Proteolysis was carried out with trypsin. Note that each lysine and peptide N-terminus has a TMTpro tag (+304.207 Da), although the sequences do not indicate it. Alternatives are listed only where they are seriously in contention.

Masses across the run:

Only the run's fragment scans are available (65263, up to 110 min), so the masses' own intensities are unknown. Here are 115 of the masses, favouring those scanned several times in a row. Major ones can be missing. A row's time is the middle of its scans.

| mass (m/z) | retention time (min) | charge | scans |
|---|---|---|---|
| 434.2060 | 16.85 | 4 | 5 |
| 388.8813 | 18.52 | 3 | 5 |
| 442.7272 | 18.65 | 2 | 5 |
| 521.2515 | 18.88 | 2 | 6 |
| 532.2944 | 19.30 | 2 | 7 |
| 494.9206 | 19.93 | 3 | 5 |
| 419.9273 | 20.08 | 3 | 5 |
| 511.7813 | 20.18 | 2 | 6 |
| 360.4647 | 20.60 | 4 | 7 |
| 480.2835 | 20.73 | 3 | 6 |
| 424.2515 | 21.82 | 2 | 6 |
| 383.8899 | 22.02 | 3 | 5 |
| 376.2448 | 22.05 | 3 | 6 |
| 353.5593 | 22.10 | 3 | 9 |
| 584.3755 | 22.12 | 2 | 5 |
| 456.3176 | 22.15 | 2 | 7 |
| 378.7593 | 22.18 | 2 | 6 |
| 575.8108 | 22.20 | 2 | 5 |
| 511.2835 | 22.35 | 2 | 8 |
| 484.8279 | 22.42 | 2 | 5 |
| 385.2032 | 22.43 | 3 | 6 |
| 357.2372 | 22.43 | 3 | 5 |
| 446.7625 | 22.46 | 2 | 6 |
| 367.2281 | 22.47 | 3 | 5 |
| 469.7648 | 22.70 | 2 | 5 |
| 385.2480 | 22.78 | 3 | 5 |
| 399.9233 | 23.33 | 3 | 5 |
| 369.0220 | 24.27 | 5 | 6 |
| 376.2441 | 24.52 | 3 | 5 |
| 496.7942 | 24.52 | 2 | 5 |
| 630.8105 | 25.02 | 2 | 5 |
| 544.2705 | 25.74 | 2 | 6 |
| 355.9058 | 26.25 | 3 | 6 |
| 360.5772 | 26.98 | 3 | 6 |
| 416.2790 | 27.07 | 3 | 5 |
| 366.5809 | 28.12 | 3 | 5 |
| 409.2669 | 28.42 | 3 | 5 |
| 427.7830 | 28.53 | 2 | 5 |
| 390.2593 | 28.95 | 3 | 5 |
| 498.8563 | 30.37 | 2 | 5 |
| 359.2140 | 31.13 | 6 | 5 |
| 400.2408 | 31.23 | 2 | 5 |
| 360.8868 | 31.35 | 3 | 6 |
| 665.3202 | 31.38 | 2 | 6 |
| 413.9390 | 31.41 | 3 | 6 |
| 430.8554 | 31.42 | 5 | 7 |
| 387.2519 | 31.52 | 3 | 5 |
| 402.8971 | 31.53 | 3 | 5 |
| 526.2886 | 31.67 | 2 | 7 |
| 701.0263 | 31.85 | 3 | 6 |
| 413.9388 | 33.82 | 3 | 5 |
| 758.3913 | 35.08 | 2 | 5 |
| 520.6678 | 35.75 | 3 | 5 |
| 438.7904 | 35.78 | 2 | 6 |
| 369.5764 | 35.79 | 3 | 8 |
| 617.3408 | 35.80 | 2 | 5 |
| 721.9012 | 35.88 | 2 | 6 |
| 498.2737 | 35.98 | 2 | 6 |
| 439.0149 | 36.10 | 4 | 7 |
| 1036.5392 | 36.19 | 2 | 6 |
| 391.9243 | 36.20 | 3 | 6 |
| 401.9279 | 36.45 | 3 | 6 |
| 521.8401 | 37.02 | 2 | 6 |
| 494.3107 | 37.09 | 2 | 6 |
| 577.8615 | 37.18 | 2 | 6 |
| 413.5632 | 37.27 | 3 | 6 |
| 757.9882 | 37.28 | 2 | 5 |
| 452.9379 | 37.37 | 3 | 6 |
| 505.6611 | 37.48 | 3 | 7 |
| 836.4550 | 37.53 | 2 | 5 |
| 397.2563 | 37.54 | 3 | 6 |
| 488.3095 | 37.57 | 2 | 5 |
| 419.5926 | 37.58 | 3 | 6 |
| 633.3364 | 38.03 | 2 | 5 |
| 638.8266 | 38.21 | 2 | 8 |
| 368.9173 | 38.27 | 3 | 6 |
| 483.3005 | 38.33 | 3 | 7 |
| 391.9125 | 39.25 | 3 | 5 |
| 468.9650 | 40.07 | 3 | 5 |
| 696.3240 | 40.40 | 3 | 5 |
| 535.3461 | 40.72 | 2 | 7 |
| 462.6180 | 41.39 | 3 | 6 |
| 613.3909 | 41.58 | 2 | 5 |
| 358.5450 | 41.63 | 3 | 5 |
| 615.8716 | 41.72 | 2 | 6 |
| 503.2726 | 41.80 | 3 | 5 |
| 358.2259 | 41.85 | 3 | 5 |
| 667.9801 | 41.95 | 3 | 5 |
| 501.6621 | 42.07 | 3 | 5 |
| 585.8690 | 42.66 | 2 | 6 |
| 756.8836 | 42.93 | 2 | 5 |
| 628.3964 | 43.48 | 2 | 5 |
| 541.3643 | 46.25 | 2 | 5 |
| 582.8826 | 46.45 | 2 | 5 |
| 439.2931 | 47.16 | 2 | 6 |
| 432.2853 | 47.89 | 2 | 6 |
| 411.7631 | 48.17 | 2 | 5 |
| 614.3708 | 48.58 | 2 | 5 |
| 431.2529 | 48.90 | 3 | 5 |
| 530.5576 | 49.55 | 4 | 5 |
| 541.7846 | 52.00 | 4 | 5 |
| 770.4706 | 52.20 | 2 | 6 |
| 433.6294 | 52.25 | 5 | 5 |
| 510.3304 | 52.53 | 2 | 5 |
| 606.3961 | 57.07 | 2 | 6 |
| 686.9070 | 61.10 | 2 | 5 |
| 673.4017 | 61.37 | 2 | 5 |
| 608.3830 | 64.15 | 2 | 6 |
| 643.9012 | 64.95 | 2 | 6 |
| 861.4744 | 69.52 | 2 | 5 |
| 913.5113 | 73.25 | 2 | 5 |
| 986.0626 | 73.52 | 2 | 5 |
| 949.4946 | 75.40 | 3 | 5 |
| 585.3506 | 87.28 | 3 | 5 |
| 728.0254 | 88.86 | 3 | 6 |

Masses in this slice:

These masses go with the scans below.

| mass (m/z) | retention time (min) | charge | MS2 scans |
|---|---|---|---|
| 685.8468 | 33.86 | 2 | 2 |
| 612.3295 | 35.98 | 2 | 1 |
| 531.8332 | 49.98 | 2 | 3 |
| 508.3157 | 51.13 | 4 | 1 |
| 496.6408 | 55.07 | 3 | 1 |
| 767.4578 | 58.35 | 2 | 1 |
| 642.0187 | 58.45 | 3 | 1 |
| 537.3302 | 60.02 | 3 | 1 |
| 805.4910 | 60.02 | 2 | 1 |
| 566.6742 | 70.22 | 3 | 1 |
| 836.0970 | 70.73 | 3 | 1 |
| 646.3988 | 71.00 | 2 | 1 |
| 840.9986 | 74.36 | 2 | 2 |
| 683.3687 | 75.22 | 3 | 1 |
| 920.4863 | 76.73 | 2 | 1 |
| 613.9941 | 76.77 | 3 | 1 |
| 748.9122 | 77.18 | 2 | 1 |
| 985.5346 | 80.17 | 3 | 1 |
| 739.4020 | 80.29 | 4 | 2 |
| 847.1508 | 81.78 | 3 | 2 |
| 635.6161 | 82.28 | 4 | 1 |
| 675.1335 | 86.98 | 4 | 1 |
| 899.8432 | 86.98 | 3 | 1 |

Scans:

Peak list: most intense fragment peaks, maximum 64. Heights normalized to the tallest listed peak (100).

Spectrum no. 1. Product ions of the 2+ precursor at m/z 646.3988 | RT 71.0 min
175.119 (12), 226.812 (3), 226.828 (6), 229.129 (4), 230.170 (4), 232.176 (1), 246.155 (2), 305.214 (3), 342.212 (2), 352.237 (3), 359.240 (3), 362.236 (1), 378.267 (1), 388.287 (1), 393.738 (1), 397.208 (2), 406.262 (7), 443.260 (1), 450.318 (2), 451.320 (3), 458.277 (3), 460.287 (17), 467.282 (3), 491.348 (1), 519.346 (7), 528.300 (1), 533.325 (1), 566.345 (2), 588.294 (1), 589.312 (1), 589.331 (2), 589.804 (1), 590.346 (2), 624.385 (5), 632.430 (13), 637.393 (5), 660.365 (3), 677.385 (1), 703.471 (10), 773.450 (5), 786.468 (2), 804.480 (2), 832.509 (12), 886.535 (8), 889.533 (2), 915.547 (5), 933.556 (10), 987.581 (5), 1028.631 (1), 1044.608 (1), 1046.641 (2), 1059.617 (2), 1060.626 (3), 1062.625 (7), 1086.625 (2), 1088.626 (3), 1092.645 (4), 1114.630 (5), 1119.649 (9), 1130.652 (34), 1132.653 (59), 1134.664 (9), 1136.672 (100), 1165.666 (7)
Possible sequences:
1. TLLAETLAR - 99%
Peak annotations:
  175.12 y1
  229.13 y2-NH3
  246.16 y2
  305.21 whole tag
  342.21 y3-NH3
  359.24 y3
  378.27 a1
  406.26 b1
  443.26 y4-NH3
  460.29 y4
  491.35 a2
  519.35 b2
  589.33 y5
  632.43 b3
  637.39 parent-H2O²⁺
  660.37 y6
  703.47 b4
  773.45 y7
  832.51 b5
  886.54 y8
  915.55 b6-H2O
  933.56 b6
  1028.63 b7-H2O
  1046.64 b7

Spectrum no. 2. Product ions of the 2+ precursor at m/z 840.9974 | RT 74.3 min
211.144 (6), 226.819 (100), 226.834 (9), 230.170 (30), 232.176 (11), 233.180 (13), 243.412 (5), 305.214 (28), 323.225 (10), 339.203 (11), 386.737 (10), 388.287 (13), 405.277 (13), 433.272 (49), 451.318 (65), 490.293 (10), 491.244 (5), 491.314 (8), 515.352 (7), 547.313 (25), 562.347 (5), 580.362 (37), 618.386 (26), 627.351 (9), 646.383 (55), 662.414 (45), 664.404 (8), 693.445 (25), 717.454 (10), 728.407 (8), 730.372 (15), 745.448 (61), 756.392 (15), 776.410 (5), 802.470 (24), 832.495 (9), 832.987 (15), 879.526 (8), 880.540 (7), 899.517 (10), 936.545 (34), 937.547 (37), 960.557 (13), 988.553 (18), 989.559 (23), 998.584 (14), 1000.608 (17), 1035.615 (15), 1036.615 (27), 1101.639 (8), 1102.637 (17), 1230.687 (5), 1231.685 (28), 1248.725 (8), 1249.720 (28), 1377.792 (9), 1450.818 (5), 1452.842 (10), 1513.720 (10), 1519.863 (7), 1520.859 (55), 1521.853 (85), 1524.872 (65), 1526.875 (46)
Possible sequences:
1. QGGVVGWIEK - 99%
Peak annotations:
  305.21 whole tag
  405.28 a1
  433.27 b1
  451.32 y1
  490.29 b2
  547.31 b3
  562.35 y2-H2O
  580.36 y2
  618.39 a4
  646.38 b4
  693.45 y3
  717.45 a5
  745.45 b5
  802.47 b6
  879.53 y4
  936.55 y5
  937.55 y5 isotope
  960.56 a7
  988.55 b7
  1035.62 y6
  1101.64 b8
  1230.69 b9
  1248.73 y9

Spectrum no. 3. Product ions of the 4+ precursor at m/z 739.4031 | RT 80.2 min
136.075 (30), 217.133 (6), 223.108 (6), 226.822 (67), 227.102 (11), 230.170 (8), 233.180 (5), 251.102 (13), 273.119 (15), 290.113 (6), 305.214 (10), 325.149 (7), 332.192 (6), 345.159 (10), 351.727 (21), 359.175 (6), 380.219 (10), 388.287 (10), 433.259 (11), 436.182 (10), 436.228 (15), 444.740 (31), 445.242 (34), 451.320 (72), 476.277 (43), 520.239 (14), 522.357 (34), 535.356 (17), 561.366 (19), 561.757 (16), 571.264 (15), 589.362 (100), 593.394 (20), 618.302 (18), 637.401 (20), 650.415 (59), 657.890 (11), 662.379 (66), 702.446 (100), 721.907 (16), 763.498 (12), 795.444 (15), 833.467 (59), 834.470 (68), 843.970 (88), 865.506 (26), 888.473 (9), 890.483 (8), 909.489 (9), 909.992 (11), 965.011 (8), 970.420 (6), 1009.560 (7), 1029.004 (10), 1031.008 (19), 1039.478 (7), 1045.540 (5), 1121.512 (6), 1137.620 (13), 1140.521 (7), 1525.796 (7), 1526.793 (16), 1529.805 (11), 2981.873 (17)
Possible sequences:
1. GNIIYSGQMPFEEDKWK - 99%
Peak annotations:
  136.08 Y immonium
  223.11 int(YS-CO)
  251.10 int(YS)
  273.12 int(SGQ)
  305.21 whole tag
  436.18 int(YSGQ)
  451.32 y1
  476.28 b2
  535.36 y3²⁺
  561.37 a3
  589.36 b3
  637.40 y2
  702.45 b4
  721.91 y6²⁺
  795.44 y7²⁺
  843.97 y8²⁺
  865.51 b5
  909.49 y9²⁺
  909.99 y9²⁺ isotope
  965.01 y10-NH3²⁺
  1009.56 b7
  1045.54 y12²⁺
  1137.62 b8

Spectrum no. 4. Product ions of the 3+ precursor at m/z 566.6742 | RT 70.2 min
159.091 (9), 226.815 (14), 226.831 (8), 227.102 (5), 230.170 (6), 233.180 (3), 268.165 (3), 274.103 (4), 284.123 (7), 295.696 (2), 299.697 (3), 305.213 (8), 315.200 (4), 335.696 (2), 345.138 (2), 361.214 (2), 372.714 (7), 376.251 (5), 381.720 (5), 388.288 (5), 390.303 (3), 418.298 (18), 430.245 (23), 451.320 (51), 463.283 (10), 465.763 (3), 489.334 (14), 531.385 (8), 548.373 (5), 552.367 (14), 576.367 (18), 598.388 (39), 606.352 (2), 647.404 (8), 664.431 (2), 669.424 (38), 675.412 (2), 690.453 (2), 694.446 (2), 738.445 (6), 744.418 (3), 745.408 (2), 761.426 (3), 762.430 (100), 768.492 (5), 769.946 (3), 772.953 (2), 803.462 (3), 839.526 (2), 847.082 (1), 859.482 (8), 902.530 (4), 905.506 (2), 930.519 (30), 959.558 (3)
Possible sequences:
1. IATGDPAVAFK - 99%
Peak annotations:
  268.17 int(PAV)
  274.10 int(TGD)
  284.12 int(DPA)
  299.70 y2²⁺
  305.21 whole tag
  345.14 int(ATGD)
  390.30 a1
  418.30 b1
  451.32 y1
  489.33 b2
  598.39 y2
  647.40 b4
  669.42 y3
  744.42 b5-H2O
  762.43 b5
  768.49 y4
  839.53 y5
  859.48 b6
  902.53 a7
  930.52 b7

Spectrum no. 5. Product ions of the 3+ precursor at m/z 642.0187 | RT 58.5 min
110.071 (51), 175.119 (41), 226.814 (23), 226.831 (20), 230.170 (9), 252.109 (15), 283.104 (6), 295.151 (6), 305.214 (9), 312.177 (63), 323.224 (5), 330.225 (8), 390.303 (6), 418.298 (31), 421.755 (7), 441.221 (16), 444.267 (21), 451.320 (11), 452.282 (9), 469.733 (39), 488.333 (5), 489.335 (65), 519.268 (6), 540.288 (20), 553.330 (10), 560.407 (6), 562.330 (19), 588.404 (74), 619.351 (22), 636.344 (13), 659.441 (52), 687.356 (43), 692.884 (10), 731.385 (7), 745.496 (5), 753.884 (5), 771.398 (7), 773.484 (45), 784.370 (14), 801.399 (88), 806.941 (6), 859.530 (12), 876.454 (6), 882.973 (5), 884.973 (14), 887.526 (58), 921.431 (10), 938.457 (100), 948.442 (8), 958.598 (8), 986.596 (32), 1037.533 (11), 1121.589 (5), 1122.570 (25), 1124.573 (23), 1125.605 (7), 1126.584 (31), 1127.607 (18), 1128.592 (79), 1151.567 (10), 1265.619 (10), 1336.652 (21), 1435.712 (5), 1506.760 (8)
Possible sequences:
1. LAVANNVHNFVEHR - 99%
Peak annotations:
  110.07 H immonium
  175.12 y1
  252.11 int(HN)
  295.15 y2-NH3
  305.21 whole tag
  312.18 y2
  390.30 a1
  418.30 b1
  441.22 y3
  469.73 y7²⁺
  489.34 b2
  519.27 y8²⁺
  540.29 y4
  553.33 b8-H2O²⁺
  560.41 a3
  562.33 b8²⁺
  588.40 b3
  619.35 b9²⁺
  636.34 parent-NH3³⁺
  659.44 b4
  687.36 y5
  692.88 b10²⁺
  753.88 y13²⁺
  773.48 b5
  784.37 y6-NH3
  801.40 y6
  806.94 b12²⁺
  859.53 a6
  887.53 b6
  921.43 y7-NH3
  938.46 y7
  958.60 a7
  986.60 b7
  1037.53 y8
  1151.57 y9
  1265.62 y10
  1336.65 y11
  1435.71 y12
  1506.76 y13

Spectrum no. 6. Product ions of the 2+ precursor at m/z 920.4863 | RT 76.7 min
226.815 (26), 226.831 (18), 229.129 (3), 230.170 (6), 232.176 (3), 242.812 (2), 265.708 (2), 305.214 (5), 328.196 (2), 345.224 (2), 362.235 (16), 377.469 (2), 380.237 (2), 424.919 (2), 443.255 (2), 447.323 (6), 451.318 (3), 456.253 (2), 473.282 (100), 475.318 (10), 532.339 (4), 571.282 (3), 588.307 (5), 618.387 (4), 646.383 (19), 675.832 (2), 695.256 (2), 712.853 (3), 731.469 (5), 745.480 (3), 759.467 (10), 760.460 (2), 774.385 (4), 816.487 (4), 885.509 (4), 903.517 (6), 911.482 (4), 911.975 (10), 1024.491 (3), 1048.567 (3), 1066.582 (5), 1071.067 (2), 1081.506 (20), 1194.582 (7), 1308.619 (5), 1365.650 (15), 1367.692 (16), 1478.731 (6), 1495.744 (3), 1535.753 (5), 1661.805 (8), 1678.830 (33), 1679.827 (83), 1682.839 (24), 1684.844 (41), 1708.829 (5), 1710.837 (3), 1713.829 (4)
Possible sequences:
1. GIGNIGSYWDGAVAR - 99%
Peak annotations:
  229.13 y2-NH3
  305.21 whole tag
  328.20 y3-NH3
  345.22 y3
  362.24 b1
  447.32 a2
  456.25 y5-NH3
  473.28 y5
  475.32 b2
  532.34 b3
  571.28 y6-NH3
  588.31 y6
  618.39 a4
  646.38 b4
  731.47 a5
  759.47 b5
  774.39 y7
  816.49 b6
  885.51 b7-H2O
  903.52 b7
  911.48 parent-H2O²⁺
  911.98 parent-NH3²⁺
  1024.49 y9
  1048.57 b8-H2O
  1066.58 b8
  1081.51 y10
  1194.58 y11
  1308.62 y12
  1365.65 y13
  1367.69 b10
  1478.73 y14
  1495.74 b12

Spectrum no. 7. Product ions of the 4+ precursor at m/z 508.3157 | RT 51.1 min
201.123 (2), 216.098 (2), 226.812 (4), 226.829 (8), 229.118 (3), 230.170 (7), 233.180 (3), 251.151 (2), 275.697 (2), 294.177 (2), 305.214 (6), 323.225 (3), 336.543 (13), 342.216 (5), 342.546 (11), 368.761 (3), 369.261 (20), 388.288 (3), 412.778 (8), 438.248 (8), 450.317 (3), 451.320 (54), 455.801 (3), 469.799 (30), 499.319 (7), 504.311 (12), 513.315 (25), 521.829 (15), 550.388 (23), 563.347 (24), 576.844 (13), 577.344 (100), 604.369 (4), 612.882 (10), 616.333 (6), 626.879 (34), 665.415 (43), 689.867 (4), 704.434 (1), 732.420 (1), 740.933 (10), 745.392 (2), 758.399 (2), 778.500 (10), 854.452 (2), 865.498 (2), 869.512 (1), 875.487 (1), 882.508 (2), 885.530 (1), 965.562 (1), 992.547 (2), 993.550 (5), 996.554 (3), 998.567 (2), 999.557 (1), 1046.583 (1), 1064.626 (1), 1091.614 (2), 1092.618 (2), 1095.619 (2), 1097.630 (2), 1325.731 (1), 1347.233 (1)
Possible sequences:
1. KSNSQVIDVK - 99%
Peak annotations:
  201.12 int(ID-CO)
  216.10 int(SQ)
  229.12 int(ID)
  275.70 y2²⁺
  305.21 whole tag
  369.26 b1²⁺
  412.78 b2²⁺
  451.32 y1
  469.80 b3²⁺
  504.31 b4-H2O²⁺
  513.32 b4²⁺
  550.39 y2
  577.34 b5²⁺
  626.88 b6²⁺
  665.42 y3
  732.42 b8-NH3²⁺
  740.93 b8²⁺
  778.50 y4

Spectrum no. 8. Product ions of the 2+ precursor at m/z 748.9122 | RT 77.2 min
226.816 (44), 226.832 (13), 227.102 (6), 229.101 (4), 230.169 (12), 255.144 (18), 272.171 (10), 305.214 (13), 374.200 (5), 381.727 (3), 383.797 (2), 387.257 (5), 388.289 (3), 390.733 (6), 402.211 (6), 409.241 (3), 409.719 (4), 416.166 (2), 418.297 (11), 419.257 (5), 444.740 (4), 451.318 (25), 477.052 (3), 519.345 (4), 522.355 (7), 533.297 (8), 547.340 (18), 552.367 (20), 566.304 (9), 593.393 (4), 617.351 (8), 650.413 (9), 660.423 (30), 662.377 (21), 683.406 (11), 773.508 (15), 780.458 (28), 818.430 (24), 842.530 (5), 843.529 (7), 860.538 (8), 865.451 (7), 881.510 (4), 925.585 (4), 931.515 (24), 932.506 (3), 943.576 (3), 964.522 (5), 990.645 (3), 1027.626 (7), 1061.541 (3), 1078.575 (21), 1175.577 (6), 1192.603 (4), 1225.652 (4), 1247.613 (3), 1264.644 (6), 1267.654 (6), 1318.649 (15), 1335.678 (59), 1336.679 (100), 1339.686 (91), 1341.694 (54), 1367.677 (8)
Possible sequences:
1. NNVDAIFFPR - 99%
Peak annotations:
  255.14 y2-NH3
  272.17 y2
  305.21 whole tag
  402.21 y3-NH3
  419.26 b1
  533.30 b2
  566.30 y4
  818.43 b5
  865.45 y7
  931.52 b6
  964.52 y8
  1061.54 b7-NH3
  1078.58 b7
  1225.65 b8
Likely interfering peptide: LEILSTSNAETPMTK (3+), giving y1 451.32, b2 547.34, y2 552.37, b3 660.42, y3 683.41, b4 773.51, y4 780.46, b5 860.54, y5 881.51

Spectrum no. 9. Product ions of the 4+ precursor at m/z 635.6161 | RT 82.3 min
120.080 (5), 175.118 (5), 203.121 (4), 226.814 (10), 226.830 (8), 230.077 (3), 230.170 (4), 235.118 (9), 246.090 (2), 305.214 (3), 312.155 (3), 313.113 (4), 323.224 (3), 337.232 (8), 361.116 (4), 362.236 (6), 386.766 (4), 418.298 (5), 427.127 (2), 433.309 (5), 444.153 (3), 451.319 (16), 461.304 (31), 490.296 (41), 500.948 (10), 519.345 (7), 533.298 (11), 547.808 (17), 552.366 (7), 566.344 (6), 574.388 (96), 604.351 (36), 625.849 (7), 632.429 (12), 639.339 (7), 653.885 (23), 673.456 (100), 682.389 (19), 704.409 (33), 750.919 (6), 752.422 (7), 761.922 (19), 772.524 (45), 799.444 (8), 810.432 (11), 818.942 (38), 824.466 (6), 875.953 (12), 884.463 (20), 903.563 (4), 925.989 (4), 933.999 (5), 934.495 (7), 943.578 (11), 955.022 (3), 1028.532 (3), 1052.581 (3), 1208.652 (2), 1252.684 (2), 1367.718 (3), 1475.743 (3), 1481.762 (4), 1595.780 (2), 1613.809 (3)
Possible sequences:
1. GVLVVMNDTVLDGRDVTK - 99%
Peak annotations:
  230.08 int(ND)
  246.09 int(MN)
  305.21 whole tag
  361.12 int(MND)
  362.24 b1
  433.31 a2
  451.32 y1
  461.30 b2
  490.30 y6²⁺
  547.81 y7²⁺
  552.37 y2
  574.39 b3
  604.35 y8²⁺
  653.89 y9²⁺
  673.46 b4
  704.41 y10²⁺
  761.92 y11²⁺
  772.52 b5
  810.43 y12-NH3²⁺
  818.94 y12²⁺
  875.95 y13-NH3²⁺
  884.46 y13²⁺
  903.56 b6
  934.00 y14²⁺
  934.50 y14²⁺ isotope

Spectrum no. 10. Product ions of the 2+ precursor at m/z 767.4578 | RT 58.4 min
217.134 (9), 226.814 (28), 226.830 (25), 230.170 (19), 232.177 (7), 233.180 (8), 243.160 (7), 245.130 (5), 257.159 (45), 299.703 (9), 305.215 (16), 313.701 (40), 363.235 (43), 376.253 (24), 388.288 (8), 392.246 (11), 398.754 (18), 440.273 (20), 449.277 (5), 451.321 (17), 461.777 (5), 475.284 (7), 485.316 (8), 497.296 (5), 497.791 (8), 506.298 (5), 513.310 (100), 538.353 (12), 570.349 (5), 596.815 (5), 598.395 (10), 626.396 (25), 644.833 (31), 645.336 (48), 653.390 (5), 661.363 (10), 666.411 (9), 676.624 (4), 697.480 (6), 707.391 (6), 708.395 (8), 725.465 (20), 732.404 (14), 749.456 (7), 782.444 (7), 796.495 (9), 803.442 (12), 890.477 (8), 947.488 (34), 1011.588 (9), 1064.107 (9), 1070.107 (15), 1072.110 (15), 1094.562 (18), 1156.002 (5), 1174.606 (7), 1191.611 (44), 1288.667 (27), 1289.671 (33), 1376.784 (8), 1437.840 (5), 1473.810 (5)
Possible sequences: no peptide assigned
Seems to contain ions of: AHIVATNPPFGSAAGTNITR (3+), giving b2 513.31, b3 626.40, y6 661.36, b4 725.47, y7 732.40, b5 796.50, y8 803.44, y10 947.49, b7 1011.59, y11 1094.56, y12 1191.61, y13 1288.67

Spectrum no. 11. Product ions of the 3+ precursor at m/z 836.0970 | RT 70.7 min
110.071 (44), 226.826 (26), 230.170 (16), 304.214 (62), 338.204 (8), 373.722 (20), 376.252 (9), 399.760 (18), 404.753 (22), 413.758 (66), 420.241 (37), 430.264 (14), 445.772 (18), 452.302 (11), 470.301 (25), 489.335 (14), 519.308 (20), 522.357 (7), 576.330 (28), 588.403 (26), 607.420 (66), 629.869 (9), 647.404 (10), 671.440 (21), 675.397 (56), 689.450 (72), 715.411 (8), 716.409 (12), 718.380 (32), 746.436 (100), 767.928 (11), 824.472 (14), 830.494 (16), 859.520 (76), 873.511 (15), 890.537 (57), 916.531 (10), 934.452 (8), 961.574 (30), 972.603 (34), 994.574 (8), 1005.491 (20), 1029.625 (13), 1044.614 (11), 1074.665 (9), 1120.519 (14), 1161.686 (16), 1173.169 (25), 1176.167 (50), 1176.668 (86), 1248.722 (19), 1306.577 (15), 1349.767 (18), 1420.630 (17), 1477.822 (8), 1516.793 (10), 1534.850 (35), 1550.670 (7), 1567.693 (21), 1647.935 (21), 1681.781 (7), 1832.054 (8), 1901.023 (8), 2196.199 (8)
Possible sequences:
1. ALVTHLFNGEDATDSQGISAR - 99%
Peak annotations:
  110.07 H immonium
  376.25 b1
  404.75 b5-H2O²⁺
  413.76 b5²⁺
  470.30 b6²⁺
  489.34 b2
  588.40 b3
  671.44 b4-H2O
  689.45 b4
  718.38 y7
  934.45 y9
  1005.49 y10
  1120.52 y11
  1306.58 y13
  1420.63 y14
  1550.67 y15-NH3
  1567.69 y15
Likely interfering peptide: DVGVAIIGQTSSLAPADKR (3+), giving b2 519.31, b3 576.33, y2 607.42, b4 675.40, b5 746.44, b6 859.52, y5 890.54, y6 961.57, b7 972.60, b8 1029.63, y8 1161.69, y9 1248.72, y10 1349.77, y11 1477.82, y12 1534.85, y13 1647.94, y15 1832.05

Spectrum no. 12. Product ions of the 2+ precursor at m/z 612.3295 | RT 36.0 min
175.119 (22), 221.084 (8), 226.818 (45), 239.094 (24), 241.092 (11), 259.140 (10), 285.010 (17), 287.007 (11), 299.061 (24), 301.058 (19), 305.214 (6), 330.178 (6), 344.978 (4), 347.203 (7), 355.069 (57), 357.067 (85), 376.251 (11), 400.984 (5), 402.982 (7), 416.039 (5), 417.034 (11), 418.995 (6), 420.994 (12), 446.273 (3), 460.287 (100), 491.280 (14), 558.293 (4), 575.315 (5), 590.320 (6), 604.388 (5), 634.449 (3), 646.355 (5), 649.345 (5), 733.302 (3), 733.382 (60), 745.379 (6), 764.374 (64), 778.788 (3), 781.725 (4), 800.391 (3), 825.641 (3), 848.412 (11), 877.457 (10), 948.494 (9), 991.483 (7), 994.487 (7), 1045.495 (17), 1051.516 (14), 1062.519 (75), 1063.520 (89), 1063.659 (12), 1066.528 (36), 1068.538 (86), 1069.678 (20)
Possible sequences:
1. ADSADLATR - 99%
Peak annotations:
  175.12 y1
  259.14 y2-NH3
  305.21 whole tag
  330.18 y3-NH3
  347.20 y3
  376.25 b1
  460.29 y4
  491.28 b2
  558.29 y5-NH3
  575.32 y5
  646.36 y6
  649.35 b4
  733.38 y7
  764.37 b5
  848.41 y8
  877.46 b6
  948.49 b7

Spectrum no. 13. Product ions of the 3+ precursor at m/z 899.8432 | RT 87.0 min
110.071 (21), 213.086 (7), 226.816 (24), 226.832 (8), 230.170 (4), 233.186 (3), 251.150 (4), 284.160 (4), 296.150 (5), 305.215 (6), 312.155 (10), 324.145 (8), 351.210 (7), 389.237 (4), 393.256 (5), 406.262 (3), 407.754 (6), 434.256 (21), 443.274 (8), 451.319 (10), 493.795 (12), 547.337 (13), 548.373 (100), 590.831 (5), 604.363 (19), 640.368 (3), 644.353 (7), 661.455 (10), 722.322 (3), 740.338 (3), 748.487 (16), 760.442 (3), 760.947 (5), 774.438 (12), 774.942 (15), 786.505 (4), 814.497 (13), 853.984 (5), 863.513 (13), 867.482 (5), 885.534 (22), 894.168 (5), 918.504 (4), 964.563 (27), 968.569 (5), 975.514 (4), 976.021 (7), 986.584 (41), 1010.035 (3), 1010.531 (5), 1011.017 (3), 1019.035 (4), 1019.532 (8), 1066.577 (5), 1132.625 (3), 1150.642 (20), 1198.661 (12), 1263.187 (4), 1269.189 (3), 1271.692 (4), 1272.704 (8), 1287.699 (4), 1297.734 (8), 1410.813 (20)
Possible sequences:
1. EIGPLATPDVLHWTDSLPK - 99%
Peak annotations:
  110.07 H immonium
  213.09 int(PD)
  251.15 int(LH)
  296.15 int(HW-CO)
  305.22 whole tag
  312.16 int(PDV)
  324.15 int(HW)
  406.26 a1
  434.26 b1
  451.32 y1
  547.34 b2
  548.37 y2
  604.36 b3
  644.35 y8²⁺
  661.46 y3
  748.49 y4
  774.44 b12²⁺
  774.94 b12²⁺ isotope
  786.51 a5
  814.50 b5
  863.51 y5
  867.48 b13²⁺
  885.53 b6
  894.17 parent-NH3³⁺
  964.56 y6
  968.57 b7-H2O
  975.51 b15²⁺
  976.02 b15²⁺ isotope
  986.58 b7
  1010.04 b16-H2O²⁺
  1010.53 b16-H2O²⁺ isotope
  1019.04 b16²⁺
  1019.53 b16²⁺ isotope
  1066.58 b17-H2O²⁺
  1132.63 y18²⁺
  1150.64 y7
  1198.66 b9
  1287.70 y8
  1297.73 b10
  1410.81 b11

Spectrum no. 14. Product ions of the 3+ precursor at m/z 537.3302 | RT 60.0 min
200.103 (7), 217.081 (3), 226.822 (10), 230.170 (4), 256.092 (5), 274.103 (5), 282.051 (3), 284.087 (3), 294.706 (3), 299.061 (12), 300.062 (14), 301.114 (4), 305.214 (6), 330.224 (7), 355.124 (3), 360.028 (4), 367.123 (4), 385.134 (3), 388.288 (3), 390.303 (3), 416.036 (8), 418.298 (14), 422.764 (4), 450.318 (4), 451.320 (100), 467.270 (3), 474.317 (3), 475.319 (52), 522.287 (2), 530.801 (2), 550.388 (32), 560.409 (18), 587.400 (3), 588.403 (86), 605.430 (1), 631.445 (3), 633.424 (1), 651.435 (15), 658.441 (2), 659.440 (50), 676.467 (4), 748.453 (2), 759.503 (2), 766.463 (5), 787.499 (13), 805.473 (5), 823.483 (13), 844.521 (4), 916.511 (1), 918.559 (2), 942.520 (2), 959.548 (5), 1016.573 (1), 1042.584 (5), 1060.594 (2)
Possible sequences:
1. LGIAQGDTVK - 99%
Peak annotations:
  200.10 int(AQ)
  217.08 int(DT)
  256.09 int(GDT-H2O)
  274.10 int(GDT)
  301.11 int(QGD)
  305.21 whole tag
  390.30 a1
  418.30 b1
  451.32 y1
  467.27 y6-H2O²⁺
  475.32 b2
  550.39 y2
  560.41 a3
  588.40 b3
  631.45 a4
  633.42 y3-H2O
  651.44 y3
  659.44 b4
  748.45 y4-H2O
  759.50 a5
  766.46 y4
  787.50 b5
  805.47 y5-H2O
  823.48 y5
  844.52 b6
  942.52 b7-NH3
  959.55 b7
  1042.58 b8-H2O
  1060.59 b8

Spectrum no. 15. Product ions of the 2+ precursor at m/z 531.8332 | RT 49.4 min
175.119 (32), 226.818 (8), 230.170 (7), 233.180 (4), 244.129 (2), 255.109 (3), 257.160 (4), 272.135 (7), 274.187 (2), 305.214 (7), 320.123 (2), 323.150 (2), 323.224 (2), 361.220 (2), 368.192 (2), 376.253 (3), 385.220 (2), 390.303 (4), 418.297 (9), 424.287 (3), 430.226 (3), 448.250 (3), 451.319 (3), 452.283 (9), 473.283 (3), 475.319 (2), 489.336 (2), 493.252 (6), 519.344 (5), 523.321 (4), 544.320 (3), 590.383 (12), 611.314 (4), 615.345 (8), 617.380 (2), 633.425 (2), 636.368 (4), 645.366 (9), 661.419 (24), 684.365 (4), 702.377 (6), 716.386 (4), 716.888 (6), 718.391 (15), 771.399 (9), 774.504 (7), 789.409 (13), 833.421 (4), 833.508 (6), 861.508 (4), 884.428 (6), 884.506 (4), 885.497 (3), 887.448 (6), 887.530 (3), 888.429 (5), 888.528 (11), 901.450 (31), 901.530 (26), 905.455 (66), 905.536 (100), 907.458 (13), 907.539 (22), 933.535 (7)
Possible sequences:
1. LTAAINR - 95%
Peak annotations:
  175.12 y1
  244.13 int(TAA)
  272.14 y2-NH3
  305.21 whole tag
  385.22 y3-NH3
  390.30 a1
  418.30 b1
  473.28 y4
  519.34 b2
  523.32 parent-NH3²⁺
  544.32 y5
  590.38 b3
  633.43 a4
  645.37 y6
  661.42 b4
  774.50 b5

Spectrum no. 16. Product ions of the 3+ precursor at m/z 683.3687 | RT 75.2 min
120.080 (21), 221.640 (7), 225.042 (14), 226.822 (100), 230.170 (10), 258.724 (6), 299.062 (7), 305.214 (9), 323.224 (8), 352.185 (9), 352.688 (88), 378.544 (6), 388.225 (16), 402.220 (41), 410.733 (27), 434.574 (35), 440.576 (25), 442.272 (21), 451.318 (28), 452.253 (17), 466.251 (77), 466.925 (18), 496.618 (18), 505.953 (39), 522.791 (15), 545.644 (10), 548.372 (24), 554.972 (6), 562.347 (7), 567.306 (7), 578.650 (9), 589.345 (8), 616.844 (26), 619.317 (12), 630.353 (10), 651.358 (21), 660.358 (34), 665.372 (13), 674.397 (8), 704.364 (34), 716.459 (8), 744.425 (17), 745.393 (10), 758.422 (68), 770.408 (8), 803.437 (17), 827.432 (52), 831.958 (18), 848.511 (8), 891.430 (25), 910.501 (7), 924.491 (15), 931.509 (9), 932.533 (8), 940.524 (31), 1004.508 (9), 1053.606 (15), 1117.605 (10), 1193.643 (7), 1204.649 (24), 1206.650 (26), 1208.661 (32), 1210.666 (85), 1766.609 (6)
Possible sequences:
1. HFDVQLLGGM[+15.9949]VLNER - 99%
Peak annotations:
  120.08 F immonium
  221.64 b1²⁺
  305.21 whole tag
  352.69 b3²⁺
  402.22 b4²⁺
  442.27 b1
  466.25 b5²⁺
  522.79 b6²⁺
  589.35 b2
  630.35 y5
  704.36 b3
  770.41 y7-CH4SO
  803.44 b4
  827.43 y8-CH4SO
  891.43 y8
  931.51 b5
  940.52 y9-CH4SO
  1004.51 y9
  1053.61 y10-CH4SO
  1117.61 y10

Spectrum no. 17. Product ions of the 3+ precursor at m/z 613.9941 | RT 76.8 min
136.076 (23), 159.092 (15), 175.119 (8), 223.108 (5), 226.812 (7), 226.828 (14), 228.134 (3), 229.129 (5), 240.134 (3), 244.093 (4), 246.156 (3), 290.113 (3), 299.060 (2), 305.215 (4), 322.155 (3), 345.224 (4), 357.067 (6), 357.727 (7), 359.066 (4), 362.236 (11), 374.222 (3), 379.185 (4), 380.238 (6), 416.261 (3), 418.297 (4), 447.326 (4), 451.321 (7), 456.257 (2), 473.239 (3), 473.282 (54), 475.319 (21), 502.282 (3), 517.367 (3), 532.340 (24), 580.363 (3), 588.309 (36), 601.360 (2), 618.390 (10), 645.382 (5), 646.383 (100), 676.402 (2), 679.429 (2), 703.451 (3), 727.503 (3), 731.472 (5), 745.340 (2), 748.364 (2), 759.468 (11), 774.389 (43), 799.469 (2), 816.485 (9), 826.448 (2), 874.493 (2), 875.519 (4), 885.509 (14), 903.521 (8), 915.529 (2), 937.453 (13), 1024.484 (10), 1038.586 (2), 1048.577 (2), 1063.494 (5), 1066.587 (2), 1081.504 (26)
Same neutral mass as scan 6, at another charge and at about the same time. The peaks in common include that scan's b7, b8, y3, y5, y6, y7, y9 and y10.
Possible sequences:
1. GIGNIGSYWDGAVAR - 99%
Peak annotations:
  136.08 Y immonium
  159.09 W immonium
  175.12 y1
  228.13 int(NI)
  229.13 y2-NH3
  244.09 int(DGA)
  246.16 y2
  305.22 whole tag
  345.22 y3
  362.24 b1
  379.19 y7-NH3²⁺
  416.26 y4
  447.33 a2
  456.26 y5-NH3
  473.28 y5
  475.32 b2
  532.34 b3
  588.31 y6
  618.39 a4
  646.38 b4
  731.47 a5
  759.47 b5
  774.39 y7
  799.47 b6-NH3
  816.49 b6
  885.51 b7-H2O
  903.52 b7
  937.45 y8
  1024.48 y9
  1038.59 a8
  1048.58 b8-H2O
  1063.49 y10-H2O
  1066.59 b8
  1081.50 y10

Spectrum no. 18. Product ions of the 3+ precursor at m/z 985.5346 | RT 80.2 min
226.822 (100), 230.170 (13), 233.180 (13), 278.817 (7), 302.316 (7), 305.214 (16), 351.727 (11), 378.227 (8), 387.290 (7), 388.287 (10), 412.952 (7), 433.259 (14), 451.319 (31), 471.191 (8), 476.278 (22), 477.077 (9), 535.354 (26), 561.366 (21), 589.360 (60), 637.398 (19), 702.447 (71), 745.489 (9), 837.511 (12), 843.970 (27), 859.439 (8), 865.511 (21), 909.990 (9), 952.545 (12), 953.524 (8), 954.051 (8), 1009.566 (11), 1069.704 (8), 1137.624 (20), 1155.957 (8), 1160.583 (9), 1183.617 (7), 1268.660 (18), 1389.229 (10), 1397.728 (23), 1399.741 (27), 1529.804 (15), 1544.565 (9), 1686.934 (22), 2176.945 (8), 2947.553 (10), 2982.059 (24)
The same neutral mass as scan 3, at another charge and at about the same time. The peaks in common include scan 3's b4, b5, b7, b8, y1, y2, y3²⁺ and y8²⁺.
Possible sequences:
1. GNIIYSGQMPFEEDKWK - 99%
Peak annotations:
  305.21 whole tag
  451.32 y1
  476.28 b2
  535.35 y3²⁺
  561.37 a3
  589.36 b3
  637.40 y2
  702.45 b4
  837.51 a5
  843.97 y8²⁺
  865.51 b5
  952.55 b6
  1009.57 b7
  1069.70 y3
  1137.62 b8
  1183.62 y14²⁺
  1268.66 b9
  1686.93 y8

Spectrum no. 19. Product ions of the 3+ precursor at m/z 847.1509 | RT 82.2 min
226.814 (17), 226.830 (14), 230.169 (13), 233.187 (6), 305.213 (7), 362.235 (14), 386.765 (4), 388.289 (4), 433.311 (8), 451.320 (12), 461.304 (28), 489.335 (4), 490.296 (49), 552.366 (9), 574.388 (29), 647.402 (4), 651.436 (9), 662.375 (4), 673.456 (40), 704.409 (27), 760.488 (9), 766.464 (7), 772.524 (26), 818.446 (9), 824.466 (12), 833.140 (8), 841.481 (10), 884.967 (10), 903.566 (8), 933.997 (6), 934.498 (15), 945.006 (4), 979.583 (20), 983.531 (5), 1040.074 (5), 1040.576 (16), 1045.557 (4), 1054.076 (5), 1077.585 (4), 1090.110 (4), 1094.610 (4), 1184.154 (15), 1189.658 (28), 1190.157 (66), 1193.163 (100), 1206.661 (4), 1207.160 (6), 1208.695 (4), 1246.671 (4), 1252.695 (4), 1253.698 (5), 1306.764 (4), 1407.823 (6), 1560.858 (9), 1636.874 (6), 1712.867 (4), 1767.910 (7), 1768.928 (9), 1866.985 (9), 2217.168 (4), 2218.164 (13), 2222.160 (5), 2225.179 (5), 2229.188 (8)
Same neutral mass as scan 9, in a different charge state and at about the same time. Shared peaks include that scan's b4, b5, b6, y1, y2, y6²⁺, y10²⁺ and y14²⁺.
Possible sequences:
1. GVLVVMNDTVLDGRDVTK - 99%
Peak annotations:
  305.21 whole tag
  362.24 b1
  433.31 a2
  451.32 y1
  461.30 b2
  490.30 y6²⁺
  552.37 y2
  574.39 b3
  651.44 y3
  673.46 b4
  704.41 y10²⁺
  766.46 y4
  772.52 b5
  841.48 parent-NH3³⁺
  903.57 b6
  934.00 y14²⁺
  945.01 b15²⁺
  979.58 y6
  983.53 y15²⁺
  1040.07 y16²⁺
  1077.59 y7-NH3
  1094.61 y7
  1306.76 y9
  1407.82 y10
  1560.86 b12
  1636.87 y12
  1767.91 y13
  1768.93 y13 isotope
  1866.99 y14

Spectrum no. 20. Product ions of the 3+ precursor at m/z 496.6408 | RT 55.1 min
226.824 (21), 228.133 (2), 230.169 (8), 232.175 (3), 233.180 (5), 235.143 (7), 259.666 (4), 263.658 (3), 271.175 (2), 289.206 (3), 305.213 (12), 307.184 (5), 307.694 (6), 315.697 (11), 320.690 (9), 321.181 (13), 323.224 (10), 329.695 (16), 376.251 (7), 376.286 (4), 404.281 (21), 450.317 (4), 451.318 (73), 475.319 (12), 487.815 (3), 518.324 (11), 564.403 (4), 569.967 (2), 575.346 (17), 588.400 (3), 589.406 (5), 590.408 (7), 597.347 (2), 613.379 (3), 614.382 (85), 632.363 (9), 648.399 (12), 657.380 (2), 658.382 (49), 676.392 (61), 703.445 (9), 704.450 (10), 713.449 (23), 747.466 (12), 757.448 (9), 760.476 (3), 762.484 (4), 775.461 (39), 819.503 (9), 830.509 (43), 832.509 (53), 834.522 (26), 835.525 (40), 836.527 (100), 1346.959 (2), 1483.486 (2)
Possible sequences:
1. VNGTVVYK - 99%
Peak annotations:
  305.21 whole tag
  307.69 y2²⁺
  376.29 a1
  404.28 b1
  451.32 y1
  518.32 b2
  575.35 b3
  614.38 y2
  648.40 a4
  658.38 b4-H2O
  676.39 b4
  713.45 y3
  747.47 a5
  757.45 b5-H2O
  775.46 b5

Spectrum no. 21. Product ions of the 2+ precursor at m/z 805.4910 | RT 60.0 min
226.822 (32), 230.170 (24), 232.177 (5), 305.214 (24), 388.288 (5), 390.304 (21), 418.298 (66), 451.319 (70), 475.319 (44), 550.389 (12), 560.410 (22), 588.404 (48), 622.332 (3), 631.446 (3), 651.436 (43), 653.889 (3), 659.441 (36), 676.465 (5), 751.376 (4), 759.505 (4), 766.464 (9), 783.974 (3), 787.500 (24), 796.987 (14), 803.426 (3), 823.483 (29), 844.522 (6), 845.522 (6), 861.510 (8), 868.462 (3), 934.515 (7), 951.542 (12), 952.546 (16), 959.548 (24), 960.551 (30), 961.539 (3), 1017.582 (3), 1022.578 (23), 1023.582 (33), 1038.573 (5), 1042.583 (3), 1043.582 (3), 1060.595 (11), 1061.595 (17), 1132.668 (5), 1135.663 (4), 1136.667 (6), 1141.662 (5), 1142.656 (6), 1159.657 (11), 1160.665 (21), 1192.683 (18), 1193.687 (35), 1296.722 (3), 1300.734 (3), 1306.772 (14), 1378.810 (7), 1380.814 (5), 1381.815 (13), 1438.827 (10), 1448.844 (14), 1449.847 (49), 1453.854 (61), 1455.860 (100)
The same neutral mass as scan 14, in a different charge state and at about the same time. Recurring here: scan 14's b6, b7, b8, y1, y2, y3, y4 and y5.
Possible sequences:
1. LGIAQGDTVK - 99%
Peak annotations:
  305.21 whole tag
  390.30 a1
  418.30 b1
  451.32 y1
  475.32 b2
  550.39 y2
  560.41 a3
  588.40 b3
  631.45 a4
  651.44 y3
  659.44 b4
  759.51 a5
  766.46 y4
  787.50 b5
  823.48 y5
  844.52 b6
  845.52 b6 isotope
  934.52 y6-NH3
  951.54 y6
  959.55 b7
  1022.58 y7
  1042.58 b8-H2O
  1043.58 b8-H2O isotope
  1060.60 b8
  1135.66 y8
  1141.66 b9-H2O
  1142.66 b9-H2O isotope
  1159.66 b9
  1192.68 y9

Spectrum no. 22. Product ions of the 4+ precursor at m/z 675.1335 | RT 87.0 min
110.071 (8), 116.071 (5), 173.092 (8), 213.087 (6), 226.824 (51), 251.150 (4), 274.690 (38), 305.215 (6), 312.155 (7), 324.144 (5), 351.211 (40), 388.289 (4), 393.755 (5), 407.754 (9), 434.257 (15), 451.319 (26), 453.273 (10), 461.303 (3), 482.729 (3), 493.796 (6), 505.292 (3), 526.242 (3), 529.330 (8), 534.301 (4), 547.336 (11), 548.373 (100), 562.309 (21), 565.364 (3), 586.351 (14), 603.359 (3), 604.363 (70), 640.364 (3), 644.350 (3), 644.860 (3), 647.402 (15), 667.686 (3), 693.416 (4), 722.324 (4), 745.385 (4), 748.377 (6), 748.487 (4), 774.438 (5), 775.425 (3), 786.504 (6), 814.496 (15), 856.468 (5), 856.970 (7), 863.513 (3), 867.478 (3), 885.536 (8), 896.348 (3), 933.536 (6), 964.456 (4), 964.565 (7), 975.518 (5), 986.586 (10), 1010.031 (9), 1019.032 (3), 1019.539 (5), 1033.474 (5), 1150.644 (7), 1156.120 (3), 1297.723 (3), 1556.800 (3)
The same neutral mass as scan 13, at another charge and at about the same time. The peaks in common include that scan's b16²⁺, y1, y2, y4, y5, y6, y7 and y8²⁺.
Possible sequences:
1. EIGPLATPDVLHWTDSLPK - 99%
Peak annotations:
  110.07 H immonium
  173.09 int(AT)
  213.09 int(PD)
  251.15 int(LH)
  274.69 y2²⁺
  305.22 whole tag
  312.16 int(PDV)
  324.14 int(HW)
  434.26 b1
  451.32 y1
  529.33 b2-H2O
  547.34 b2
  548.37 y2
  586.35 b3-H2O
  604.36 b3
  644.35 y8²⁺
  748.38 int(PDVLHW)
  748.49 y4
  774.44 b12²⁺
  786.50 a5
  814.50 b5
  856.47 y12²⁺
  856.97 y12²⁺ isotope
  863.51 y5
  867.48 b13²⁺
  885.54 b6
  964.57 y6
  975.52 b15²⁺
  986.59 b7
  1010.03 b16-H2O²⁺
  1019.03 b16²⁺
  1019.54 b16²⁺ isotope
  1150.64 y7
  1297.72 b10

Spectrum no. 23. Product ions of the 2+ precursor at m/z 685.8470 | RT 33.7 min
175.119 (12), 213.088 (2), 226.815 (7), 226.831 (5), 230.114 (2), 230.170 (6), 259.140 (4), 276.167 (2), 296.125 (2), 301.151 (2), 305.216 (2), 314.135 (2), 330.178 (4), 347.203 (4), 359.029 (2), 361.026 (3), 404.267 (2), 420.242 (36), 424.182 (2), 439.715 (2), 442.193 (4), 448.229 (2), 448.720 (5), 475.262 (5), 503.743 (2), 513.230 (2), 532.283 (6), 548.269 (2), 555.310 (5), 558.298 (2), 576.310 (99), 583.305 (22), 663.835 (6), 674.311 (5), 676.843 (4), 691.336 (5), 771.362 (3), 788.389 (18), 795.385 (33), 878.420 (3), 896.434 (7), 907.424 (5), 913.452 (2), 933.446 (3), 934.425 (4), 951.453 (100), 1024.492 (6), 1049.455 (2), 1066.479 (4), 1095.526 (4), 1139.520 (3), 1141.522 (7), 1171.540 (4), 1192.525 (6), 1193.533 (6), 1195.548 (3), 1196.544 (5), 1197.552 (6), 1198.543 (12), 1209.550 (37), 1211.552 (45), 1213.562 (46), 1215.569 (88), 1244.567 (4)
Possible sequences:
1. DYPDTQATR - 99%
Peak annotations:
  175.12 y1
  213.09 int(PD)
  230.11 int(TQ)
  259.14 y2-NH3
  276.17 y2
  296.13 int(PDT-H2O)
  301.15 int(TQA)
  305.22 whole tag
  314.14 int(PDT)
  330.18 y3-NH3
  347.20 y3
  420.24 b1
  442.19 int(PDTQ)
  475.26 y4
  513.23 int(PDTQA)
  555.31 a2
  558.30 y5-H2O
  576.31 y5
  583.31 b2
  674.31 y6-NH3
  676.84 parent-H2O²⁺
  691.34 y6
  771.36 y7-NH3
  788.39 y7
  795.39 b4
  878.42 b5-H2O
  896.43 b5
  933.45 y8-H2O
  934.43 y8-NH3
  951.45 y8
  1024.49 b6
  1095.53 b7

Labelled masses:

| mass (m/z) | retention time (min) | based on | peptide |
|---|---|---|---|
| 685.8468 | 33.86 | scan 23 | DYPDTQATR |
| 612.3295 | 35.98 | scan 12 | ADSADLATR |
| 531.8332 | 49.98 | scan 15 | LTAAINR |
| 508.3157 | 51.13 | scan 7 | KSNSQVIDVK |
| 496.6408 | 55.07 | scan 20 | VNGTVVYK |
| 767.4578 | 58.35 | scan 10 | unlabelled |
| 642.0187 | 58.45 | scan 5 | LAVANNVHNFVEHR |
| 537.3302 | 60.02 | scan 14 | LGIAQGDTVK |
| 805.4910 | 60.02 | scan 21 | LGIAQGDTVK |
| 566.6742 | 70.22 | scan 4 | IATGDPAVAFK |
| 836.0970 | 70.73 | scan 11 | ALVTHLFNGEDATDSQGISAR |
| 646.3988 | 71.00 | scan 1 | TLLAETLAR |
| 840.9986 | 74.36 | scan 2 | QGGVVGWIEK |
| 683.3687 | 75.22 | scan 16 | HFDVQLLGGM[+15.9949]VLNER |
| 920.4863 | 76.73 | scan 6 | GIGNIGSYWDGAVAR |
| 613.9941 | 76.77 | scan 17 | GIGNIGSYWDGAVAR |
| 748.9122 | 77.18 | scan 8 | NNVDAIFFPR |
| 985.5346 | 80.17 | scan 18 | GNIIYSGQMPFEEDKWK |
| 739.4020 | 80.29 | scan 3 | GNIIYSGQMPFEEDKWK |
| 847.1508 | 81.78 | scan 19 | GVLVVMNDTVLDGRDVTK |
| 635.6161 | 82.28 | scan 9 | GVLVVMNDTVLDGRDVTK |
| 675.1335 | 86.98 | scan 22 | EIGPLATPDVLHWTDSLPK |
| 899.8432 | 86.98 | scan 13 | EIGPLATPDVLHWTDSLPK |